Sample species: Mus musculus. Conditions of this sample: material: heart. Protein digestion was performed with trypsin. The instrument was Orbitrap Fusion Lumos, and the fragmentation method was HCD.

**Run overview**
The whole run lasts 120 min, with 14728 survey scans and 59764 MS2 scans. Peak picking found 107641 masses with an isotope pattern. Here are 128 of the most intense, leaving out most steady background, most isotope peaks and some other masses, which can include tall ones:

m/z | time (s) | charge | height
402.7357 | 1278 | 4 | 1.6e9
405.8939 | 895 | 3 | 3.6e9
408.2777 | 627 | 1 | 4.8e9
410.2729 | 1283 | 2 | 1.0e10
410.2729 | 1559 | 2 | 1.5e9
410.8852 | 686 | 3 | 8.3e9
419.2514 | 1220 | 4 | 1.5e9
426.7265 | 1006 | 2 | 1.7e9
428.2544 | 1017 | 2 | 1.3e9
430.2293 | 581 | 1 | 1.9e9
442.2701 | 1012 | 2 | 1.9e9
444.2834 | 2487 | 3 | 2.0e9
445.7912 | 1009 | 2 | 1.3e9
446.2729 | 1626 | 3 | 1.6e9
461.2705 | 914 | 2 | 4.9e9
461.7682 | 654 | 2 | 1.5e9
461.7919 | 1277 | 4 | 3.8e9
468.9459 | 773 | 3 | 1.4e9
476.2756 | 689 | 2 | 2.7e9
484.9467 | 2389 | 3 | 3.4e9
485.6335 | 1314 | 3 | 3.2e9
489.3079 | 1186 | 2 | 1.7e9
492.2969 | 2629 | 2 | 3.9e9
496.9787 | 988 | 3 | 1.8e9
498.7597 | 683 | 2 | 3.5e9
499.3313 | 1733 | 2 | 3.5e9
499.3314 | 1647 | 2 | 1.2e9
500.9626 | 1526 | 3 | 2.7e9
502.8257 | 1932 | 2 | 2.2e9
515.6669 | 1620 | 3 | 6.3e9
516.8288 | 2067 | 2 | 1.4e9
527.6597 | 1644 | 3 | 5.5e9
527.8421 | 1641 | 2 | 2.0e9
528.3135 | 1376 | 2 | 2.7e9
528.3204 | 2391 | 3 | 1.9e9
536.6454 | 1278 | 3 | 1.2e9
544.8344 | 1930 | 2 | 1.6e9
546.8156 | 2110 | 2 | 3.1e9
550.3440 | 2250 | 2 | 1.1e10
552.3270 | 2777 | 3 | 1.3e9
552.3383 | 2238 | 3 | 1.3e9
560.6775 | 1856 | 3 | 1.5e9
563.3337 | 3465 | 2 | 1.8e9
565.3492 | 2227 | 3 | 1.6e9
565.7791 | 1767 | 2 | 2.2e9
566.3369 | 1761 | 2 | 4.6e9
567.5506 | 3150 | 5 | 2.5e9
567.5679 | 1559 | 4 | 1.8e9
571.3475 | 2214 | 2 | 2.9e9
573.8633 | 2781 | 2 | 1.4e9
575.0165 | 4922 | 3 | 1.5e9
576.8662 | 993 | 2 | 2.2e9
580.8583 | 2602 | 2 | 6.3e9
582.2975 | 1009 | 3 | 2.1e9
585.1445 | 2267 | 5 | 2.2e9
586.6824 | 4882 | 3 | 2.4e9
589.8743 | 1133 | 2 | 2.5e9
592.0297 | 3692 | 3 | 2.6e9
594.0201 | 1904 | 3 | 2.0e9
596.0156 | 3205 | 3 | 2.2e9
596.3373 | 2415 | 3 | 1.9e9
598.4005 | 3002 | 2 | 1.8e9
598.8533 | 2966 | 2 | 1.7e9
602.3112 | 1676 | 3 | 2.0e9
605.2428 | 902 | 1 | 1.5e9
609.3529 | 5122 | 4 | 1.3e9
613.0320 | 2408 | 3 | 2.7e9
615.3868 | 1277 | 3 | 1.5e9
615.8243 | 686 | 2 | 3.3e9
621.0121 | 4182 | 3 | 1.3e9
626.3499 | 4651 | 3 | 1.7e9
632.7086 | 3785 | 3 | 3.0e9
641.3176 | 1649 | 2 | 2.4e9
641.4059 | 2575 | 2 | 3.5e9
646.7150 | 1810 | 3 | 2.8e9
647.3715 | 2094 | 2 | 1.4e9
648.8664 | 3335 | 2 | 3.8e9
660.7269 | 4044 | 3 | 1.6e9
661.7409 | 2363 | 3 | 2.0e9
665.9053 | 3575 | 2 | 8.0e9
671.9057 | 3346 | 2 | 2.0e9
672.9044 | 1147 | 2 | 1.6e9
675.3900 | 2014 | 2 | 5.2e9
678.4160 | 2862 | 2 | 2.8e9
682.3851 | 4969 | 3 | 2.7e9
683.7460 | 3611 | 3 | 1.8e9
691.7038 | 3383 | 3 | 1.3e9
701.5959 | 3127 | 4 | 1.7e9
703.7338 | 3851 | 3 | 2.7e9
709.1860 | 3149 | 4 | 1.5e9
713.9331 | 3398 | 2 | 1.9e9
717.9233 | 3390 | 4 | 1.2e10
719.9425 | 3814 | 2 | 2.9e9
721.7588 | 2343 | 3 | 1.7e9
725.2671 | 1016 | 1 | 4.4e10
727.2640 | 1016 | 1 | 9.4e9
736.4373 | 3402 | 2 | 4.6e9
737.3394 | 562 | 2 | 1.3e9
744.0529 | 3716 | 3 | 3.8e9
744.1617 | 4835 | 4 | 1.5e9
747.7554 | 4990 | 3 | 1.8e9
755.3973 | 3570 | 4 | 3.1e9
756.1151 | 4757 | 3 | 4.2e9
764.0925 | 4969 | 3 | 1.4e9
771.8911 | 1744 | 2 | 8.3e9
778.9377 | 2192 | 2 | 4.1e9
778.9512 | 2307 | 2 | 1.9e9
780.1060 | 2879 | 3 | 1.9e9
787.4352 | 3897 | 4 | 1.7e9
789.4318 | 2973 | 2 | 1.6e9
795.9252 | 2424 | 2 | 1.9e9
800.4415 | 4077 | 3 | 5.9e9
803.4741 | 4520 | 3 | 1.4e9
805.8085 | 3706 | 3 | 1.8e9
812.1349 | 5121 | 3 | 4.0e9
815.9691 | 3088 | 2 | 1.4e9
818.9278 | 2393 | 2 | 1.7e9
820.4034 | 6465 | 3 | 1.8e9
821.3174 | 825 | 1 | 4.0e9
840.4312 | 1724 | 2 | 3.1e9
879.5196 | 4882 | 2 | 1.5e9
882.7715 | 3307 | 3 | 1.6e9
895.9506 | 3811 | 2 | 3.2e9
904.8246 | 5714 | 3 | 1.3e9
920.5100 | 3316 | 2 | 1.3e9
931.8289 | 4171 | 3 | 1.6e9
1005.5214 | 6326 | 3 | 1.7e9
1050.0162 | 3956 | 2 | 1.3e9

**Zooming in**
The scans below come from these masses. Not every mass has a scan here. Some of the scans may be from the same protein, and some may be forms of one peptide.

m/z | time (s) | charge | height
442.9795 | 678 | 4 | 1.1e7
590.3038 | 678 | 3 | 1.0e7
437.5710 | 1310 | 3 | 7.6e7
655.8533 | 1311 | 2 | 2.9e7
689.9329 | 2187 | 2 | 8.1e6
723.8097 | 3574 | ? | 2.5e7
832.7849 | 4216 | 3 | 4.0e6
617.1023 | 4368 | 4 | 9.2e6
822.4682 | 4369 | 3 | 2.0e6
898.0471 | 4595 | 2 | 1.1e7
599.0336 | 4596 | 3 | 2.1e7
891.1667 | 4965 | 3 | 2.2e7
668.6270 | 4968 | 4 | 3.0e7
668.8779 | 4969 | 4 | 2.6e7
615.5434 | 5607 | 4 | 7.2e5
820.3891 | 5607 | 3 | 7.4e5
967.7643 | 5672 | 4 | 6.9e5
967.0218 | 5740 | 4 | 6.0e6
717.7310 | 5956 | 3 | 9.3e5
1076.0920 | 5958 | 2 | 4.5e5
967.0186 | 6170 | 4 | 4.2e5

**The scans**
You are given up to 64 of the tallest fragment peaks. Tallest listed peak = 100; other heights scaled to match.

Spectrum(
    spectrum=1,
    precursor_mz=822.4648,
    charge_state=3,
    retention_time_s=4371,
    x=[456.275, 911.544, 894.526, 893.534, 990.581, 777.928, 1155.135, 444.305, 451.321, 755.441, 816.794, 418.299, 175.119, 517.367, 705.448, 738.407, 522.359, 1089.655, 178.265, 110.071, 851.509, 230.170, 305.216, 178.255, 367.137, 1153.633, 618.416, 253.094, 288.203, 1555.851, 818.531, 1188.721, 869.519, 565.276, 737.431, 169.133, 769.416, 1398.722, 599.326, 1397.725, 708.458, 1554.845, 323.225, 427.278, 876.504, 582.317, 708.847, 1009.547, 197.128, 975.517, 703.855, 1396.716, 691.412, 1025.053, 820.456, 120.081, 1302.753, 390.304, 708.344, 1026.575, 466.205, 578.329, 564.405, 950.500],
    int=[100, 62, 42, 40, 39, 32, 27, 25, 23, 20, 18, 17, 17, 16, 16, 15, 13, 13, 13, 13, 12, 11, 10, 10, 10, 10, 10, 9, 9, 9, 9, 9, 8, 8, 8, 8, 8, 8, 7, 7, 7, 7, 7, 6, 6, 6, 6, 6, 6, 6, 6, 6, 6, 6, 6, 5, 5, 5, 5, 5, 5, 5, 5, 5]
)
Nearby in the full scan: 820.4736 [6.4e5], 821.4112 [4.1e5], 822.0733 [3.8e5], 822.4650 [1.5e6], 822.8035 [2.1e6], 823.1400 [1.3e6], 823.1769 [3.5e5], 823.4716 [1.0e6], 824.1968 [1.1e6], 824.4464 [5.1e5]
Best candidate: (tmtpro)-LVTSIGDVVNHDPVVGDRLR, secure
Protein: Glycogen phosphorylase, brain form (Pygb, Q8CI94)
Fragment matches: 110.07 [H immonium]; 169.13 [int. PV-CO]; 175.12 [y1]; 197.13 [int. PV]; 253.09 [int. HD]; 288.20 [y2]; 305.22 [intact tag]; 367.14 [int. NHD]; 390.30 [a1]; 418.30 [b1]; 427.28 [y3-NH3]; 444.31 [y3]; 456.28 [y8(2+)]; 466.21 [int. VNHD]; 517.37 [b2]; 582.32 [y10(2+)]; 599.33 [y5-NH3]; 618.42 [b3]; 705.45 [b4]; 738.41 [y13(2+)]; 769.42 [b12-NH3(2+)]; 777.93 [b12(2+)]; 816.79 [precursor-NH3(3+)]; 818.53 [b5]; 893.53 [y8-H2O]; 894.53 [y8-NH3]; 911.54 [y8]; 990.58 [b7]; 1009.55 [y9-NH3]; 1026.58 [y9]; 1089.66 [b8]; 1188.72 [b9]; 1302.75 [b10]; 1554.85 [b12]; 1555.85 [b12 M+1]

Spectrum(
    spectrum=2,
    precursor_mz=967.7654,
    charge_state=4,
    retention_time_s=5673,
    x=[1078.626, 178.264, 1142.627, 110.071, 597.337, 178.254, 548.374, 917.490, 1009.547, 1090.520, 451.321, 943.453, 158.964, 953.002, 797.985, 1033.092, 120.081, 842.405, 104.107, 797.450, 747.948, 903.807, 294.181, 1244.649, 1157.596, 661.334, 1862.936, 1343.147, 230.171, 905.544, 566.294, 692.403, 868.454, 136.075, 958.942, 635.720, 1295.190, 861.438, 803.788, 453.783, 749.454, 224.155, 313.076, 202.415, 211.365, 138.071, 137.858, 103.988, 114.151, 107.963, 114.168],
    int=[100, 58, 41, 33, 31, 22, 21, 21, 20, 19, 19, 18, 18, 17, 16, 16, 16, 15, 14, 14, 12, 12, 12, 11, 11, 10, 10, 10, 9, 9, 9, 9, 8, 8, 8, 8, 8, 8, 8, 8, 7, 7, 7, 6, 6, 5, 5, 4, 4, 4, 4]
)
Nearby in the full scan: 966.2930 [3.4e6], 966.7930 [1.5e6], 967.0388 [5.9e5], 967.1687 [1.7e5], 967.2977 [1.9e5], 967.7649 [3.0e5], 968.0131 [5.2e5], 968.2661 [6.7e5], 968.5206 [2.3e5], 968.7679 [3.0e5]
Best candidate: (tmtpro)-TC(cam)FETFPDK(tmtpro)VAIQLNDTHPALSIPELM(ox)R, probable
Protein: Glycogen phosphorylase, brain form (Pygb, Q8CI94)
Fragment matches: 110.07 [H immonium]; 120.08 [F immonium]; 566.29 [b2]; 597.34 [y5-CH4SO]; 661.33 [y5]; 797.45 [y7-CH4SO]; 842.41 [b4]; 917.49 [b10(2+)]; 943.45 [b5]; 953.00 [b11(2+)]; 1009.55 [b12(2+)]; 1078.63 [y10-CH4SO]; 1090.52 [b6]; 1142.63 [y10]; 1244.65 [b16(2+)]; 1295.19 [b17(2+)]

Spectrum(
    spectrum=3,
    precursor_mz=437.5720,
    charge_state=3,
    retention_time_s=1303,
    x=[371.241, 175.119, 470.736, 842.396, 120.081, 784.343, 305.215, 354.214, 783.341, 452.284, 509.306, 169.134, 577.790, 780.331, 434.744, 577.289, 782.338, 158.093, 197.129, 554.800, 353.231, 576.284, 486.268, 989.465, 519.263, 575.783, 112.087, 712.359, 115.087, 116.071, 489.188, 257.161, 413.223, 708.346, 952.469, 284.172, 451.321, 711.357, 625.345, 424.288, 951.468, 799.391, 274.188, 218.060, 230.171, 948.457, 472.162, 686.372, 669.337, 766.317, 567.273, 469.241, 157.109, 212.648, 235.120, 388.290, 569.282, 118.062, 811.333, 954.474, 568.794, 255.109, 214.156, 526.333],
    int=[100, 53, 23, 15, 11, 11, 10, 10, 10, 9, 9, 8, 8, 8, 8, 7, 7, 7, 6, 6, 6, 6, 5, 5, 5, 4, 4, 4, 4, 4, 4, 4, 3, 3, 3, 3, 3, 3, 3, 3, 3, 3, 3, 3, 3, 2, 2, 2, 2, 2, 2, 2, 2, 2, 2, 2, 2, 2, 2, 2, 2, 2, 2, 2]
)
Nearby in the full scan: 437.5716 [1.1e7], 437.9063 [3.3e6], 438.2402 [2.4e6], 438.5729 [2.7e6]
Best candidate: (tmtpro)-FGC(cam)RDPVR, secure
Protein: Glycogen phosphorylase, brain form (Pygb, Q8CI94)
Fragment matches: 112.09 [R-NH3 immonium]; 120.08 [F immonium]; 157.11 [y1-H2O]; 158.09 [y1-NH3]; 169.13 [int. PV-CO]; 175.12 [y1]; 197.13 [int. PV]; 218.06 [int. GC(cam)]; 257.16 [y2-NH3]; 274.19 [y2]; 305.22 [intact tag]; 353.23 [y3-H2O]; 354.21 [y3-NH3]; 371.24 [y3]; 413.22 [b4(2+)]; 424.29 [a1]; 452.28 [b1]; 469.24 [y4-NH3]; 470.74 [b5(2+)]; 486.27 [y4]; 489.19 [int. GC(cam)RD]; 509.31 [b2]; 519.26 [b6(2+)]; 568.79 [b7(2+)]; 625.35 [y5-NH3]; 669.34 [b3]; 842.40 [y7-NH3]

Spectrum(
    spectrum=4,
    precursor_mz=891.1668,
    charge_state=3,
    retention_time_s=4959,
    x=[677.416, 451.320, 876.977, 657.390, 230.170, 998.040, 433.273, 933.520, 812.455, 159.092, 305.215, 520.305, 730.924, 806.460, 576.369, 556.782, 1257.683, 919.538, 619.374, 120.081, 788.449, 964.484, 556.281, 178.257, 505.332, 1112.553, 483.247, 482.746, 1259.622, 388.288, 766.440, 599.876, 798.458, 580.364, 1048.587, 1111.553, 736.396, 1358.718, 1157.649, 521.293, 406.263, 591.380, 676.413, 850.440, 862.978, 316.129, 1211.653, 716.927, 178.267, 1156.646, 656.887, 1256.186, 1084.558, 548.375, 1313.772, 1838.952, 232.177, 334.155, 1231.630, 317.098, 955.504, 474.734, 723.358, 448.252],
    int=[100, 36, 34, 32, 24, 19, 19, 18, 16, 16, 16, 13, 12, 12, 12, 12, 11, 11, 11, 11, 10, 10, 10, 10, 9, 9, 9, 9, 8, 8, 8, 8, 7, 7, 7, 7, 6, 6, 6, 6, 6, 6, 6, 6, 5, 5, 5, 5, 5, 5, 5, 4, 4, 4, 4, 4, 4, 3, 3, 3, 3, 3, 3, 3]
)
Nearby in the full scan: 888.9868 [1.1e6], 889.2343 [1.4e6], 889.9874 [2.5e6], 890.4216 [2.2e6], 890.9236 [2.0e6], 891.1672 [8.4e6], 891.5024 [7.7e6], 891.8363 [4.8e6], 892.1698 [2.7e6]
Best candidate: (tmtpro)-QSVFK(tmtpro)DFYELEPEK(tmtpro), secure
Protein: Glycogen phosphorylase, brain form (Pygb, Q8CI94)
Fragment matches: 120.08 [F immonium]; 305.22 [intact tag]; 433.27 [b1]; 451.32 [y1]; 520.31 [b2]; 580.36 [y2]; 591.38 [a3]; 599.88 [b5(2+)]; 619.37 [b3]; 657.39 [b6(2+)]; 677.42 [y3]; 730.92 [b7(2+)]; 766.44 [b4]; 788.45 [y4-H2O]; 806.46 [y4]; 812.46 [b8(2+)]; 876.98 [b9(2+)]; 919.54 [y5]; 933.52 [b10(2+)]; 998.04 [b11(2+)]; 1048.59 [y6]; 1211.65 [y7]; 1313.77 [b6]; 1358.72 [y8]

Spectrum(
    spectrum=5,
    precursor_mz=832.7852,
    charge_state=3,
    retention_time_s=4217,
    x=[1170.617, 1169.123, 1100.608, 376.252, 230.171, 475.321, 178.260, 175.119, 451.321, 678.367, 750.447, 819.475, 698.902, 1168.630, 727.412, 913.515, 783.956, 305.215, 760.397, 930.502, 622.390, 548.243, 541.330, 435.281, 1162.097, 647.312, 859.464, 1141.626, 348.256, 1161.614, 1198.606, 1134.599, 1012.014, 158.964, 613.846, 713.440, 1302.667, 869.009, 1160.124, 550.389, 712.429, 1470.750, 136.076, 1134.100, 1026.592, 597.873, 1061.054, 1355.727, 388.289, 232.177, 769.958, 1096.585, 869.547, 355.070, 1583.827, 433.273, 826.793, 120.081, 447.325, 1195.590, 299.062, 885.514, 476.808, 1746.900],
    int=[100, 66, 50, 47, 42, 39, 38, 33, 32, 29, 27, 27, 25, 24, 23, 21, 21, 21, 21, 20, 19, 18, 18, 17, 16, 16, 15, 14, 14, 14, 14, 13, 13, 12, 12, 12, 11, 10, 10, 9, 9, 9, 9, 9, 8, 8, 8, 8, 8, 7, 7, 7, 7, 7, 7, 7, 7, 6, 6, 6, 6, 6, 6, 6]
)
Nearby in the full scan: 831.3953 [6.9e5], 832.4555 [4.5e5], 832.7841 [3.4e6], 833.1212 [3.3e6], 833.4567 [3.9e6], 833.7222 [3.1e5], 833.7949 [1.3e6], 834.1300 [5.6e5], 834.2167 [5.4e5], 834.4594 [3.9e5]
Best candidate: (tmtpro)-AVFQYIDENQDRYVK(tmtpro), secure
Protein: Cytosolic non-specific dipeptidase (Cndp2, Q9D1A2)
Fragment matches: 120.08 [F immonium]; 136.08 [Y immonium]; 305.22 [intact tag]; 348.26 [a1]; 376.25 [b1]; 435.28 [y4(2+)]; 447.33 [a2]; 451.32 [y1]; 475.32 [b2]; 550.39 [y2]; 613.85 [y7(2+)]; 622.39 [b3]; 678.37 [y8(2+)]; 750.45 [b4]; 869.55 [y4]; 885.51 [a5]; 913.52 [b5]; 1026.59 [b6]; 1061.05 [y14(2+)]; 1141.63 [b7]; 1355.73 [y8]; 1470.75 [y9]; 1583.83 [y10]; 1746.90 [y11]
Likely also present: (tmtpro)-QK(tmtpro)SELSDGIAVLVGSNDR [z=3] - 175.12 [y1]; 548.24 [y5]; 647.31 [y6]; 760.40 [y7]; 859.46 [y8]; 930.50 [y9]; 1100.61 [y11]; 1302.67 [y13]

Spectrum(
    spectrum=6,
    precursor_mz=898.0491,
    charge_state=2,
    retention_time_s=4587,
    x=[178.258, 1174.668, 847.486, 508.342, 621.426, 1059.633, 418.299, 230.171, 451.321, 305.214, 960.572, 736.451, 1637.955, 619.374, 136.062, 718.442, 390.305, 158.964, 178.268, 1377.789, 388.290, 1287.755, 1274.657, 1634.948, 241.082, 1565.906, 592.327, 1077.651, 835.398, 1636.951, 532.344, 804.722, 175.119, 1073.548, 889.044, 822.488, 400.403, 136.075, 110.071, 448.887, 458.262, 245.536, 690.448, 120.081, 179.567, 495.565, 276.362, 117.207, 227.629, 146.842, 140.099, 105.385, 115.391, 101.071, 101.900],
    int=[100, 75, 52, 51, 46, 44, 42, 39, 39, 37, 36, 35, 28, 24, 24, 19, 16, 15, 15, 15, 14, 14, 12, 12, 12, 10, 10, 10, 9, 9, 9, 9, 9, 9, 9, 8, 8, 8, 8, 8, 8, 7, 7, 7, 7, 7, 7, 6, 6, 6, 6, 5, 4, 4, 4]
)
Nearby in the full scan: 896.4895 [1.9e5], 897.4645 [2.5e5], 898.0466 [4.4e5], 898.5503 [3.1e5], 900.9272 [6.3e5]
Best candidate: (tmtpro)-LGGSVELVDIGK(tmtpro), secure
Protein: Cytosolic non-specific dipeptidase (Cndp2, Q9D1A2)
Fragment matches: 305.21 [intact tag]; 390.31 [a1]; 418.30 [b1]; 451.32 [y1]; 508.34 [y2]; 532.34 [b3]; 619.37 [b4]; 621.43 [y3]; 690.45 [a5]; 718.44 [b5]; 736.45 [y4]; 847.49 [b6]; 889.04 [precursor-H2O(2+)]; 960.57 [b7]; 1059.63 [b8]; 1077.65 [y7]; 1174.67 [b9]; 1287.76 [b10]; 1377.79 [y11]

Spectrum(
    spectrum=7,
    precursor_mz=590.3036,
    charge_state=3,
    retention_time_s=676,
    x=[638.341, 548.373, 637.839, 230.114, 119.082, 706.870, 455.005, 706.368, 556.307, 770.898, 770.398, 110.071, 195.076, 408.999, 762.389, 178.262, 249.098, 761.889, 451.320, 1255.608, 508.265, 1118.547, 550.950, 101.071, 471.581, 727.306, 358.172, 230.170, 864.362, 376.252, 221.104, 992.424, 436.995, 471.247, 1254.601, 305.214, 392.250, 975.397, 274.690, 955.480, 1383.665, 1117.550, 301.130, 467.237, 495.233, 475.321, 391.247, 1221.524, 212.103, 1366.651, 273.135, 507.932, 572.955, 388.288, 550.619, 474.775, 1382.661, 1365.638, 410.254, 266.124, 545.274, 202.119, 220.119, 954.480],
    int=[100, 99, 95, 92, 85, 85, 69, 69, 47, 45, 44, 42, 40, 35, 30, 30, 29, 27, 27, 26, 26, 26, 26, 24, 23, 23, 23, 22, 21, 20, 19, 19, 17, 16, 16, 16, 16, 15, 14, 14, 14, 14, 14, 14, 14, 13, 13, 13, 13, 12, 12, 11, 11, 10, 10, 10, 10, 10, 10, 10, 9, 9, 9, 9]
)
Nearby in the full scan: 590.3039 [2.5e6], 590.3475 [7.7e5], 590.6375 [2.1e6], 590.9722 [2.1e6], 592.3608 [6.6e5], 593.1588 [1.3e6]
Best candidate: TQQHYYERDPK(tmtpro), secure
Protein: Glycogen phosphorylase, brain form (Pygb, Q8CI94)
Fragment matches: 101.07 [Q immonium]; 110.07 [H immonium]; 202.12 [a2]; 212.10 [b2-H2O]; 230.11 [b2]; 274.69 [y2(2+)]; 305.21 [intact tag]; 358.17 [b3]; 410.25 [y4(2+)]; 451.32 [y1]; 467.24 [a4]; 471.25 [y8(3+)]; 471.58 [y8(3+) M+1]; 474.78 [y5(2+)]; 495.23 [b4]; 548.37 [y2]; 556.31 [y6(2+)]; 637.84 [y7(2+)]; 638.34 [y7(2+) M+1]; 706.37 [y8(2+)]; 706.87 [y8(2+) M+1]; 761.89 [y9-NH3(2+)]; 762.39 [y9-NH3(2+) M+1]; 770.40 [y9(2+)]; 770.90 [y9(2+) M+1]; 1221.52 [b9]

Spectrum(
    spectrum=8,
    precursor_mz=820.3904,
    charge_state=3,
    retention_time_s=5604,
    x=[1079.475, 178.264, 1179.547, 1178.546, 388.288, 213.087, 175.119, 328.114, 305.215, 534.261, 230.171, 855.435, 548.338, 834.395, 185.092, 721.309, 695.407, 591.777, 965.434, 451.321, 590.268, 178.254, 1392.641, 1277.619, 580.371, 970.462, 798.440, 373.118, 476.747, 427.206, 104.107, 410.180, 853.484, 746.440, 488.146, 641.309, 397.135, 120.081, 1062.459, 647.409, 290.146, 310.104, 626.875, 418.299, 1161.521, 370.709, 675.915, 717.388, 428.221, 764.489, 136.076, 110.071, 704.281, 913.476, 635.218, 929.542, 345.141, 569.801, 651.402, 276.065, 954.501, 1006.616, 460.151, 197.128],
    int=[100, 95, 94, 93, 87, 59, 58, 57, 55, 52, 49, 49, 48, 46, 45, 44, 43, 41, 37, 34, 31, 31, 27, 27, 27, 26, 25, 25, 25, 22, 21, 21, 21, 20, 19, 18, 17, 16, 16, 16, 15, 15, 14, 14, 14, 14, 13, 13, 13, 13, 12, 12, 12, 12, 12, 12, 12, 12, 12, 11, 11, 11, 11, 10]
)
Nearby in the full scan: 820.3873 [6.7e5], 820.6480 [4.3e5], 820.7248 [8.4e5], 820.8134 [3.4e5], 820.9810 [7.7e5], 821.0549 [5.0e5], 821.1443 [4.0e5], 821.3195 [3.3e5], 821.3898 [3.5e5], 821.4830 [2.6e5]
Best candidate: DPDC(cam)FK(tmtpro)DVVNMLMYHDR, secure
Protein: Glycogen phosphorylase, brain form (Pygb, Q8CI94)
Fragment matches: 110.07 [H immonium]; 120.08 [F immonium]; 136.08 [Y immonium]; 175.12 [y1]; 185.09 [a2]; 213.09 [b2]; 276.07 [int. DC(cam)]; 290.15 [y2]; 305.22 [intact tag]; 310.10 [b3-H2O]; 328.11 [b3]; 373.12 [int. PDC(cam)]; 410.18 [y3-NH3]; 427.21 [y3]; 460.15 [a4]; 488.15 [b4]; 534.26 [b6(2+)]; 548.34 [int. K(tmtpro)D]; 590.27 [y4]; 591.78 [b7(2+)]; 635.22 [b5]; 641.31 [b8(2+)]; 647.41 [int. K(tmtpro)DV]; 695.41 [int. FK(tmtpro)D]; 704.28 [y5-NH3]; 721.31 [y5]; 834.40 [y6]; 855.44 [int. DC(cam)FK(tmtpro)]; 965.43 [y7]; 1062.46 [y8-NH3]; 1079.48 [y8]; 1161.52 [y9-NH3]; 1178.55 [y9]; 1179.55 [y9 M+1]; 1277.62 [y10]; 1392.64 [y11]

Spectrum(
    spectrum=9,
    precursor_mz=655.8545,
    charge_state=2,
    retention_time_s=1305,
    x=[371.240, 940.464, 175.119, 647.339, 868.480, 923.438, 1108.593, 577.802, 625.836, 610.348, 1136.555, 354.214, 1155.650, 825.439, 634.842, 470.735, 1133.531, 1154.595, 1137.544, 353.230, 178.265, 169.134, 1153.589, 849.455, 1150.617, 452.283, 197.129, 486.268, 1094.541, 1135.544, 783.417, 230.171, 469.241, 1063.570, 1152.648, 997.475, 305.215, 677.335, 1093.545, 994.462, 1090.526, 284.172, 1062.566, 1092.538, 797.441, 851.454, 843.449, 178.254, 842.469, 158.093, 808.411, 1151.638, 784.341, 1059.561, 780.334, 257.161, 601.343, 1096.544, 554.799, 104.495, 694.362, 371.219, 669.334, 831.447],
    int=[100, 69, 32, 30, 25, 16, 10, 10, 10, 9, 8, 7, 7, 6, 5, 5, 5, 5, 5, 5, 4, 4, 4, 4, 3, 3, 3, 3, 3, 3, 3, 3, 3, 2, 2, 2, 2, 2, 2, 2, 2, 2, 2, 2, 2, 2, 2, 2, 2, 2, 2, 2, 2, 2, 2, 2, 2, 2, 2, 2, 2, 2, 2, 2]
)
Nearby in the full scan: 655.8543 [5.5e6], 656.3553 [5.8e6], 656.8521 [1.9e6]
The same neutral mass as scan 3, in a different charge state and at about the same time. Recurring here: scan 3's b1, b3, b5(2+), y1, y3 and y4.
Best candidate: (tmtpro)-FGC(cam)RDPVR, secure
Protein: Glycogen phosphorylase, brain form (Pygb, Q8CI94)
Fragment matches: 158.09 [y1-NH3]; 169.13 [int. PV-CO]; 175.12 [y1]; 197.13 [int. PV]; 257.16 [y2-NH3]; 305.22 [intact tag]; 353.23 [y3-H2O]; 354.21 [y3-NH3]; 371.24 [y3]; 452.28 [b1]; 469.24 [y4-NH3]; 470.74 [b5(2+)]; 486.27 [y4]; 647.34 [precursor-NH3(2+)]; 669.33 [b3]; 797.44 [a4]; 808.41 [b4-NH3]; 825.44 [b4]; 923.44 [b5-NH3]; 940.46 [b5]

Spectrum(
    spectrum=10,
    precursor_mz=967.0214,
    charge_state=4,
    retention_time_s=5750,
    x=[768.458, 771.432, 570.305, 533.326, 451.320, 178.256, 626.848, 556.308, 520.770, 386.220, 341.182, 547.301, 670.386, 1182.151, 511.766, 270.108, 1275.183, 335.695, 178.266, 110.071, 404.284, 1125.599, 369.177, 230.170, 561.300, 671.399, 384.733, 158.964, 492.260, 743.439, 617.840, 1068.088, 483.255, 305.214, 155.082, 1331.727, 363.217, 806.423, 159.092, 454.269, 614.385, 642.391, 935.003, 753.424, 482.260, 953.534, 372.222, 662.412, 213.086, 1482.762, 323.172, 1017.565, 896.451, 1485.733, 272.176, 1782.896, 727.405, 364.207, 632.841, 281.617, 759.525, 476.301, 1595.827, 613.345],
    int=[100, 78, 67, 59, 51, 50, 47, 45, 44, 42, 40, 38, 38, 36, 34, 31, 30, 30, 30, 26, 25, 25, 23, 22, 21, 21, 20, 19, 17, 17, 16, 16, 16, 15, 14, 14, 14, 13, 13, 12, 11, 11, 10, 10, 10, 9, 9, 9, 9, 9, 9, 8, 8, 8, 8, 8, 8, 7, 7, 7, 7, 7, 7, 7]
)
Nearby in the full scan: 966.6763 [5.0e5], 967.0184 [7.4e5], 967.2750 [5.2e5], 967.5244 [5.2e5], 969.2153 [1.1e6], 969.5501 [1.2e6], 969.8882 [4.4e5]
Best candidate: (tmtpro)-VEHTPDGVLWLDTQVVLAM(ox)PYDTPVPGYK(tmtpro), probable
Protein: Glycogen phosphorylase, brain form (Pygb, Q8CI94)
Fragment matches: 110.07 [H immonium]; 155.08 [int. PG]; 159.09 [W immonium]; 213.09 [int. PD]; 270.11 [int. PDG]; 305.21 [intact tag]; 335.70 [b3(2+)]; 369.18 [int. PDGV]; 384.73 [y4(2+)]; 386.22 [b4(2+)]; 404.28 [b1]; 451.32 [y1]; 482.26 [int. PDGVL]; 483.26 [b6-H2O(2+)]; 492.26 [b6(2+)]; 511.77 [b7-H2O(2+)]; 520.77 [b7(2+)]; 533.33 [b2]; 561.30 [b8-H2O(2+)]; 570.31 [b8(2+)]; 614.39 [y2]; 617.84 [b9-H2O(2+)]; 626.85 [b9(2+)]; 642.39 [a3]; 670.39 [b3]; 671.40 [y3]; 743.44 [a4]; 753.42 [b4-H2O]; 768.46 [y4]; 771.43 [b4]

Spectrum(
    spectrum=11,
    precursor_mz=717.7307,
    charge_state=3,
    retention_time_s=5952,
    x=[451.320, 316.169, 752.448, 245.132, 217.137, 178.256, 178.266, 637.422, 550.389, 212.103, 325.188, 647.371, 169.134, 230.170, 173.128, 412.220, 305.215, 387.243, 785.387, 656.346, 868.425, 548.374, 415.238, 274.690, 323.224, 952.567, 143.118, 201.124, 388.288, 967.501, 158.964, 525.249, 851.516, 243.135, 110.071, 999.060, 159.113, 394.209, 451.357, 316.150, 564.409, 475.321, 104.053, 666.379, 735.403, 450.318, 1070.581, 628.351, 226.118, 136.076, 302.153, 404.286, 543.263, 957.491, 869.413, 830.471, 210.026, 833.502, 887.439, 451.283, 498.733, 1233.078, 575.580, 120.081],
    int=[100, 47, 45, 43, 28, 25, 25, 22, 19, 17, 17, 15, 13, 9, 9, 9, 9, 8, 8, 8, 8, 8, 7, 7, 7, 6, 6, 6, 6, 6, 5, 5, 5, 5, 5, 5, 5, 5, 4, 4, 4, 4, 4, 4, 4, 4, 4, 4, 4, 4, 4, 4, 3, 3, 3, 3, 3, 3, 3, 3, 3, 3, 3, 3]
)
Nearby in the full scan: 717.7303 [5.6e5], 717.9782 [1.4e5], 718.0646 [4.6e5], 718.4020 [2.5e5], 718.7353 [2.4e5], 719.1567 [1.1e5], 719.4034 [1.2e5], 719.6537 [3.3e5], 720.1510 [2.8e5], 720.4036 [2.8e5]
Best candidate: LMAVPNLSMLETVDSVK(tmtpro), secure
Protein: Pyridoxal phosphate homeostasis protein (Plpbp, Q9Z2Y8)
Fragment matches: 104.05 [M immonium]; 173.13 [int. LS-CO]; 201.12 [int. LS]; 212.10 [int. PN]; 217.14 [a2]; 243.14 [int. LE]; 245.13 [b2]; 302.15 [int. MAV]; 305.22 [intact tag]; 316.15 [int. TVD]; 316.17 [b3]; 325.19 [int. PNL]; 387.24 [a4]; 412.22 [int. PNLS]; 415.24 [b4]; 451.32 [y1]; 543.26 [int. PNLSM]; 550.39 [y2]; 637.42 [y3]; 656.35 [int. PNLSML]; 752.45 [y4]; 833.50 [y5-H2O]; 851.52 [y5]; 952.57 [y6]; 957.49 [b9]; 1070.58 [b10]

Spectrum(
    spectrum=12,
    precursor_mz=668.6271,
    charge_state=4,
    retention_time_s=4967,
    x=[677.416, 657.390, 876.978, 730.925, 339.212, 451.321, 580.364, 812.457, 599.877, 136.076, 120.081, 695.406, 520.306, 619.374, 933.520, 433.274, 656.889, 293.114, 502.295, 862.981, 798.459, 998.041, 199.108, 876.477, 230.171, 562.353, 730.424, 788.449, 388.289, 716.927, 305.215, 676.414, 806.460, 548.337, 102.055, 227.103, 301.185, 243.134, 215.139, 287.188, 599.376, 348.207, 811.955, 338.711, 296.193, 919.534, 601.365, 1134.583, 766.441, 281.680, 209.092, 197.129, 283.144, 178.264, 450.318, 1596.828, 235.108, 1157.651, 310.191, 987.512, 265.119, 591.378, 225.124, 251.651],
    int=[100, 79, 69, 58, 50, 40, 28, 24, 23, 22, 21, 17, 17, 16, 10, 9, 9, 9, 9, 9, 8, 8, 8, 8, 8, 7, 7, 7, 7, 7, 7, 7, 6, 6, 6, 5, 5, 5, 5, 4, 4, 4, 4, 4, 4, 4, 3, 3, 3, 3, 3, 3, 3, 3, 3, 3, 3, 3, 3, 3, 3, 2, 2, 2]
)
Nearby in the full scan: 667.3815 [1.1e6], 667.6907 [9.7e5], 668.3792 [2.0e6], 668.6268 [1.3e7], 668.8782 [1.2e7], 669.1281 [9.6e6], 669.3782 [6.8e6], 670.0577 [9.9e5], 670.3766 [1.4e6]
Same neutral mass as scan 4, in a different charge state and at about the same time. The peaks in common include that scan's b8(2+), b9(2+), b10(2+), b11(2+), y1, y2, y3 and y4.
Best candidate: (tmtpro)-QSVFK(tmtpro)DFYELEPEK(tmtpro), secure
Protein: Glycogen phosphorylase, brain form (Pygb, Q8CI94)
Fragment matches: 102.06 [E immonium]; 120.08 [F immonium]; 136.08 [Y immonium]; 199.11 [int. EP-CO]; 209.09 [int. EP-H2O]; 215.14 [int. EL-CO]; 225.12 [int. EL-H2O]; 227.10 [int. EP]; 243.13 [int. EL]; 265.12 [int. YE-CO]; 281.68 [y2-H2O(2+)]; 293.11 [int. YE]; 305.22 [intact tag]; 339.21 [y3(2+)]; 433.27 [b1]; 451.32 [y1]; 502.30 [b2-H2O]; 520.31 [b2]; 548.34 [int. K(tmtpro)D]; 562.35 [y2-H2O]; 580.36 [y2]; 591.38 [a3]; 599.88 [b5(2+)]; 601.37 [b3-H2O]; 619.37 [b3]; 657.39 [b6(2+)]; 677.42 [y3]; 695.41 [int. FK(tmtpro)D]; 730.93 [b7(2+)]; 766.44 [b4]; 788.45 [y4-H2O]; 806.46 [y4]; 812.46 [b8(2+)]; 876.98 [b9(2+)]; 933.52 [b10(2+)]; 998.04 [b11(2+)]

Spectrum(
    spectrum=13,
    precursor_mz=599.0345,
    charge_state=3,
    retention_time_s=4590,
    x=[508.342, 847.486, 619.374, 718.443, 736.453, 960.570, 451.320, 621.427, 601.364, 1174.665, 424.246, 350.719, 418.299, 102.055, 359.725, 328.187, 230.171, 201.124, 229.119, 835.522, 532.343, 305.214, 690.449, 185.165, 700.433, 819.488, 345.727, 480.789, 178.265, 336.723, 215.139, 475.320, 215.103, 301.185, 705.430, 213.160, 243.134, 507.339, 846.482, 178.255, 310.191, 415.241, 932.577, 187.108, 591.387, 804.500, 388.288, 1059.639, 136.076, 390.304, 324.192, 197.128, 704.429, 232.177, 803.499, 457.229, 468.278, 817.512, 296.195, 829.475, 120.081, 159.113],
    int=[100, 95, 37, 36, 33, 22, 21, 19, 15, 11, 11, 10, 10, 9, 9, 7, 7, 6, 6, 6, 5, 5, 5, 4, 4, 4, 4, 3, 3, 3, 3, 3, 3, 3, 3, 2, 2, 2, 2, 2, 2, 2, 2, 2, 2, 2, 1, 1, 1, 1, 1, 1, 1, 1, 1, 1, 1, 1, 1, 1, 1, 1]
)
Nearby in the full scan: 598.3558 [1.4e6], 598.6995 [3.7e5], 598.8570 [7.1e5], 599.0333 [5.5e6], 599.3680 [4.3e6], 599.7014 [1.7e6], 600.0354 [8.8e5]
Same neutral mass as scan 6, at another charge and at about the same time. Recurring here: scan 6's b6, b7, b8, b9, y1, y2, y3 and y4.
Best candidate: (tmtpro)-LGGSVELVDIGK(tmtpro), secure
Protein: Cytosolic non-specific dipeptidase (Cndp2, Q9D1A2)
Fragment matches: 102.06 [E immonium]; 159.11 [int. SV-CO]; 185.17 [int. LV-CO]; 187.11 [int. SV]; 201.12 [int. VE-CO]; 213.16 [int. LV]; 215.10 [int. VD]; 215.14 [int. EL-CO]; 229.12 [int. VE]; 243.13 [int. EL]; 305.21 [intact tag]; 328.19 [int. LVD]; 359.73 [y4-H2O(2+)]; 390.30 [a1]; 418.30 [b1]; 451.32 [y1]; 457.23 [int. ELVD]; 475.32 [b2]; 508.34 [y2]; 532.34 [b3]; 601.36 [b4-H2O]; 619.37 [b4]; 621.43 [y3]; 690.45 [a5]; 700.43 [b5-H2O]; 718.44 [b5]; 736.45 [y4]; 817.51 [y5-H2O]; 819.49 [a6]; 829.48 [b6-H2O]; 835.52 [y5]; 847.49 [b6]; 932.58 [a7]; 960.57 [b7]; 1059.64 [b8]; 1174.67 [b9]

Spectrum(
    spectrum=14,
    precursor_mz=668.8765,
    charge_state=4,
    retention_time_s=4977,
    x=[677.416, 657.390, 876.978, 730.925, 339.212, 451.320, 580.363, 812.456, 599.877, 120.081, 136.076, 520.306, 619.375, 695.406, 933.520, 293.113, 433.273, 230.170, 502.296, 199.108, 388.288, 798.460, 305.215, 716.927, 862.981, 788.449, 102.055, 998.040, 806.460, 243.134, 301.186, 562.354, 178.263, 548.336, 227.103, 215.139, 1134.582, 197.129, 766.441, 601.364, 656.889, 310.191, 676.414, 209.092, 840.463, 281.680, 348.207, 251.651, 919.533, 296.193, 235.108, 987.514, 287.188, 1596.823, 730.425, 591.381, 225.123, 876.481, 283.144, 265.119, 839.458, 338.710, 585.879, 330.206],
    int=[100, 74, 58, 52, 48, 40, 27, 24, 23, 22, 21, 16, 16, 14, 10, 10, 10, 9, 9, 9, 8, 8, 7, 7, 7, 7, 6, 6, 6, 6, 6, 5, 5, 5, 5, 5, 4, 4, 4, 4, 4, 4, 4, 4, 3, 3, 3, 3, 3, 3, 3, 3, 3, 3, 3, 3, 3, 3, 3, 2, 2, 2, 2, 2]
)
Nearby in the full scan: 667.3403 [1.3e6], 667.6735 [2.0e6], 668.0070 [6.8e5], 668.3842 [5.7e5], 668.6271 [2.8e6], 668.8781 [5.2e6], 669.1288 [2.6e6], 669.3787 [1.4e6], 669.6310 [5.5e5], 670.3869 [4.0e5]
Best candidate: (tmtpro)-QSVFK(tmtpro)DFYELEPEK(tmtpro) via the M+1 peak, secure
Protein: Glycogen phosphorylase, brain form (Pygb, Q8CI94)
Fragment matches: 102.06 [E immonium]; 120.08 [F immonium]; 136.08 [Y immonium]; 199.11 [int. EP-CO]; 209.09 [int. EP-H2O]; 215.14 [int. EL-CO]; 225.12 [int. EL-H2O]; 227.10 [int. EP]; 243.13 [int. EL]; 265.12 [int. YE-CO]; 281.68 [y2-H2O(2+)]; 293.11 [int. YE]; 305.22 [intact tag]; 330.21 [y3-H2O(2+)]; 339.21 [y3(2+)]; 433.27 [b1]; 451.32 [y1]; 502.30 [b2-H2O]; 520.31 [b2]; 548.34 [int. K(tmtpro)D]; 562.35 [y2-H2O]; 580.36 [y2]; 591.38 [a3]; 599.88 [b5(2+)]; 601.36 [b3-H2O]; 619.38 [b3]; 657.39 [b6(2+)]; 677.42 [y3]; 695.41 [int. FK(tmtpro)D]; 730.93 [b7(2+)]; 766.44 [b4]; 788.45 [y4-H2O]; 806.46 [y4]; 812.46 [b8(2+)]; 876.98 [b9(2+)]; 933.52 [b10(2+)]; 998.04 [b11(2+)]

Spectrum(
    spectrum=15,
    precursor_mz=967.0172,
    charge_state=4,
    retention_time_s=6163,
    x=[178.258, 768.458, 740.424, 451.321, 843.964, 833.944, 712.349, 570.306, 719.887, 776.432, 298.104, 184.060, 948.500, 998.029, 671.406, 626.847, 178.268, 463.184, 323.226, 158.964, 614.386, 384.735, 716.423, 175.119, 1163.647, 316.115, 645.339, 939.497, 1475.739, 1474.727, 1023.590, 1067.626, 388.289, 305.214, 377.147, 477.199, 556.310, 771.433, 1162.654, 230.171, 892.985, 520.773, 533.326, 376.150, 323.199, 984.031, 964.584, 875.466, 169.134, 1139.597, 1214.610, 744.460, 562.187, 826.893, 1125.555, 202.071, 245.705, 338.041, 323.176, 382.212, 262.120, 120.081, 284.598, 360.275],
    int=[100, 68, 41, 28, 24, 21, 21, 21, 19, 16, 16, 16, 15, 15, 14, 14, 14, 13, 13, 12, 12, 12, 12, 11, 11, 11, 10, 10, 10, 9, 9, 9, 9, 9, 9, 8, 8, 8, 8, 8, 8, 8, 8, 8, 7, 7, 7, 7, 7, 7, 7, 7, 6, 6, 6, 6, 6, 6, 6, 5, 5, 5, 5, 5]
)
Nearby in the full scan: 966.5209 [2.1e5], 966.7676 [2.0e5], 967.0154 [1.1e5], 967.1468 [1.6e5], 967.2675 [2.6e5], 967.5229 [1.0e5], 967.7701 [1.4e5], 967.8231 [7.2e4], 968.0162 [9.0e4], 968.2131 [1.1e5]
The same precursor as scan 10, but 7 min later. Shared peaks include that scan's b7(2+), b8(2+), b9(2+), y1, y2, y3, y4 and y4(2+).
Best candidate: (tmtpro)-VEHTPDGVLWLDTQVVLAM(ox)PYDTPVPGYK(tmtpro), secure
Protein: Glycogen phosphorylase, brain form (Pygb, Q8CI94)
Fragment matches: 305.21 [intact tag]; 376.15 [int. PYD]; 384.74 [y4(2+)]; 451.32 [y1]; 477.20 [int. PYDT]; 520.77 [b7(2+)]; 533.33 [b2]; 570.31 [b8(2+)]; 614.39 [y2]; 626.85 [b9(2+)]; 671.41 [y3]; 719.89 [b10(2+)]; 768.46 [y4]; 771.43 [b4]; 776.43 [b11(2+)]; 833.94 [b12(2+)]; 875.47 [b13-H2O(2+)]; 939.50 [b14-H2O(2+)]; 948.50 [b14(2+)]; 964.58 [y6]; 998.03 [b15(2+)]; 1139.60 [b8]; 1162.65 [y8-H2O]

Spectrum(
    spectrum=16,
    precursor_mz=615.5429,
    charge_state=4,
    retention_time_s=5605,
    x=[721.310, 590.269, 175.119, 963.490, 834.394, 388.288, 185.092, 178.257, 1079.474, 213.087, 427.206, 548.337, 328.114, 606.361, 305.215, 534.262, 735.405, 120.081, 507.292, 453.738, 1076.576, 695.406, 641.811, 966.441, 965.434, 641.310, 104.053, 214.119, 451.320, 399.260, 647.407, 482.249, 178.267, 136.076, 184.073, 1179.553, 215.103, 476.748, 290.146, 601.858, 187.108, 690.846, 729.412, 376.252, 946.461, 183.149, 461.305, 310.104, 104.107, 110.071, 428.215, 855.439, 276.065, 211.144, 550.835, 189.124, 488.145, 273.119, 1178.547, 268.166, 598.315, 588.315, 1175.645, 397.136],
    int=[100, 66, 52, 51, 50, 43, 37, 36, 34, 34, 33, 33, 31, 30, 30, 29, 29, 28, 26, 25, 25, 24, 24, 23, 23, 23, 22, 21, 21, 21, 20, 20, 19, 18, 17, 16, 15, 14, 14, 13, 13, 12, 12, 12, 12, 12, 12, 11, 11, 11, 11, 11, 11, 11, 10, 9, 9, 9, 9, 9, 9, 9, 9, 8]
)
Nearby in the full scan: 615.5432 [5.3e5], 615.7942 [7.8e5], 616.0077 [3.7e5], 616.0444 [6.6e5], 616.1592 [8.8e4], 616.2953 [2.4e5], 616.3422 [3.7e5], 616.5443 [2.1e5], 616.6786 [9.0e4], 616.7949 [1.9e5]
The same neutral mass as scan 8, at another charge and at about the same time. Recurring here: that scan's y2, y3, y4, y5, y6, y7, y8 and y9.
Best candidate: DPDC(cam)FK(tmtpro)DVVNMLMYHDR, secure
Protein: Glycogen phosphorylase, brain form (Pygb, Q8CI94)
Fragment matches: 104.05 [M immonium]; 110.07 [H immonium]; 120.08 [F immonium]; 136.08 [Y immonium]; 175.12 [y1]; 185.09 [a2]; 187.11 [int. DV-CO]; 213.09 [b2]; 214.12 [int. VN]; 215.10 [int. DV]; 273.12 [y2-NH3]; 276.07 [int. DC(cam)]; 290.15 [y2]; 305.22 [intact tag]; 310.10 [b3-H2O]; 328.11 [b3]; 427.21 [y3]; 428.22 [int. DVVN]; 488.15 [b4]; 534.26 [b6(2+)]; 548.34 [int. K(tmtpro)D]; 590.27 [y4]; 641.31 [b8(2+)]; 641.81 [b8(2+) M+1]; 647.41 [int. K(tmtpro)DV]; 690.85 [b9(2+)]; 695.41 [int. FK(tmtpro)D]; 721.31 [y5]; 834.39 [y6]; 855.44 [int. DC(cam)FK(tmtpro)]; 965.43 [y7]; 966.44 [y7 M+1]; 1079.47 [y8]; 1178.55 [y9]

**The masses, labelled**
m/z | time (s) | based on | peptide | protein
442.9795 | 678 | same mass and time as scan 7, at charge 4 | TQQHYYERDPK(tmtpro) | Pygb
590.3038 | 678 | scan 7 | TQQHYYERDPK(tmtpro) | Pygb
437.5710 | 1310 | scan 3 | (tmtpro)-FGC(cam)RDPVR | Pygb
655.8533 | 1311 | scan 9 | (tmtpro)-FGC(cam)RDPVR | Pygb
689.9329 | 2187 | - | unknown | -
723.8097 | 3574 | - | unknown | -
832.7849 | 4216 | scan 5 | (tmtpro)-AVFQYIDENQDRYVK(tmtpro) | Cndp2
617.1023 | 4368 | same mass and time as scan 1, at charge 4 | (tmtpro)-LVTSIGDVVNHDPVVGDRLR | Pygb
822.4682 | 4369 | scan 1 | (tmtpro)-LVTSIGDVVNHDPVVGDRLR | Pygb
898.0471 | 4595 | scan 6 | (tmtpro)-LGGSVELVDIGK(tmtpro) | Cndp2
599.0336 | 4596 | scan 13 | (tmtpro)-LGGSVELVDIGK(tmtpro) | Cndp2
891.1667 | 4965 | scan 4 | (tmtpro)-QSVFK(tmtpro)DFYELEPEK(tmtpro) | Pygb
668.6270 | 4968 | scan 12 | (tmtpro)-QSVFK(tmtpro)DFYELEPEK(tmtpro) | Pygb
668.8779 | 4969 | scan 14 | (tmtpro)-QSVFK(tmtpro)DFYELEPEK(tmtpro) via the M+1 peak | Pygb
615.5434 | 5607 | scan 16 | DPDC(cam)FK(tmtpro)DVVNMLMYHDR | Pygb
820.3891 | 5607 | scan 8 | DPDC(cam)FK(tmtpro)DVVNMLMYHDR | Pygb
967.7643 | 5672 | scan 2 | (tmtpro)-TC(cam)FETFPDK(tmtpro)VAIQLNDTHPALSIPELM(ox)R | Pygb
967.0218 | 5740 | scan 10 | (tmtpro)-VEHTPDGVLWLDTQVVLAM(ox)PYDTPVPGYK(tmtpro) | Pygb
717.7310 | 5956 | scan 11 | LMAVPNLSMLETVDSVK(tmtpro) | Plpbp
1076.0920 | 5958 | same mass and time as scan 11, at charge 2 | LMAVPNLSMLETVDSVK(tmtpro) | Plpbp
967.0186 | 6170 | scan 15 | (tmtpro)-VEHTPDGVLWLDTQVVLAM(ox)PYDTPVPGYK(tmtpro) | Pygb

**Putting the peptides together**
- Scans 1, 2, 3, 4, 7, 8, 9, 10, 12, 14, 15 and 16: 7 peptides of Glycogen phosphorylase, brain form (Pygb, Q8CI94). These scans cover residues 71-81, 207-235, 317-352, 466-479, 623-642 and 755-771 of its 843 residues.
- Scans 5, 6 and 13: 2 peptides of Cytosolic non-specific dipeptidase (Cndp2, Q9D1A2). These scans cover residues 6-20 and 55-66 of its 475 residues.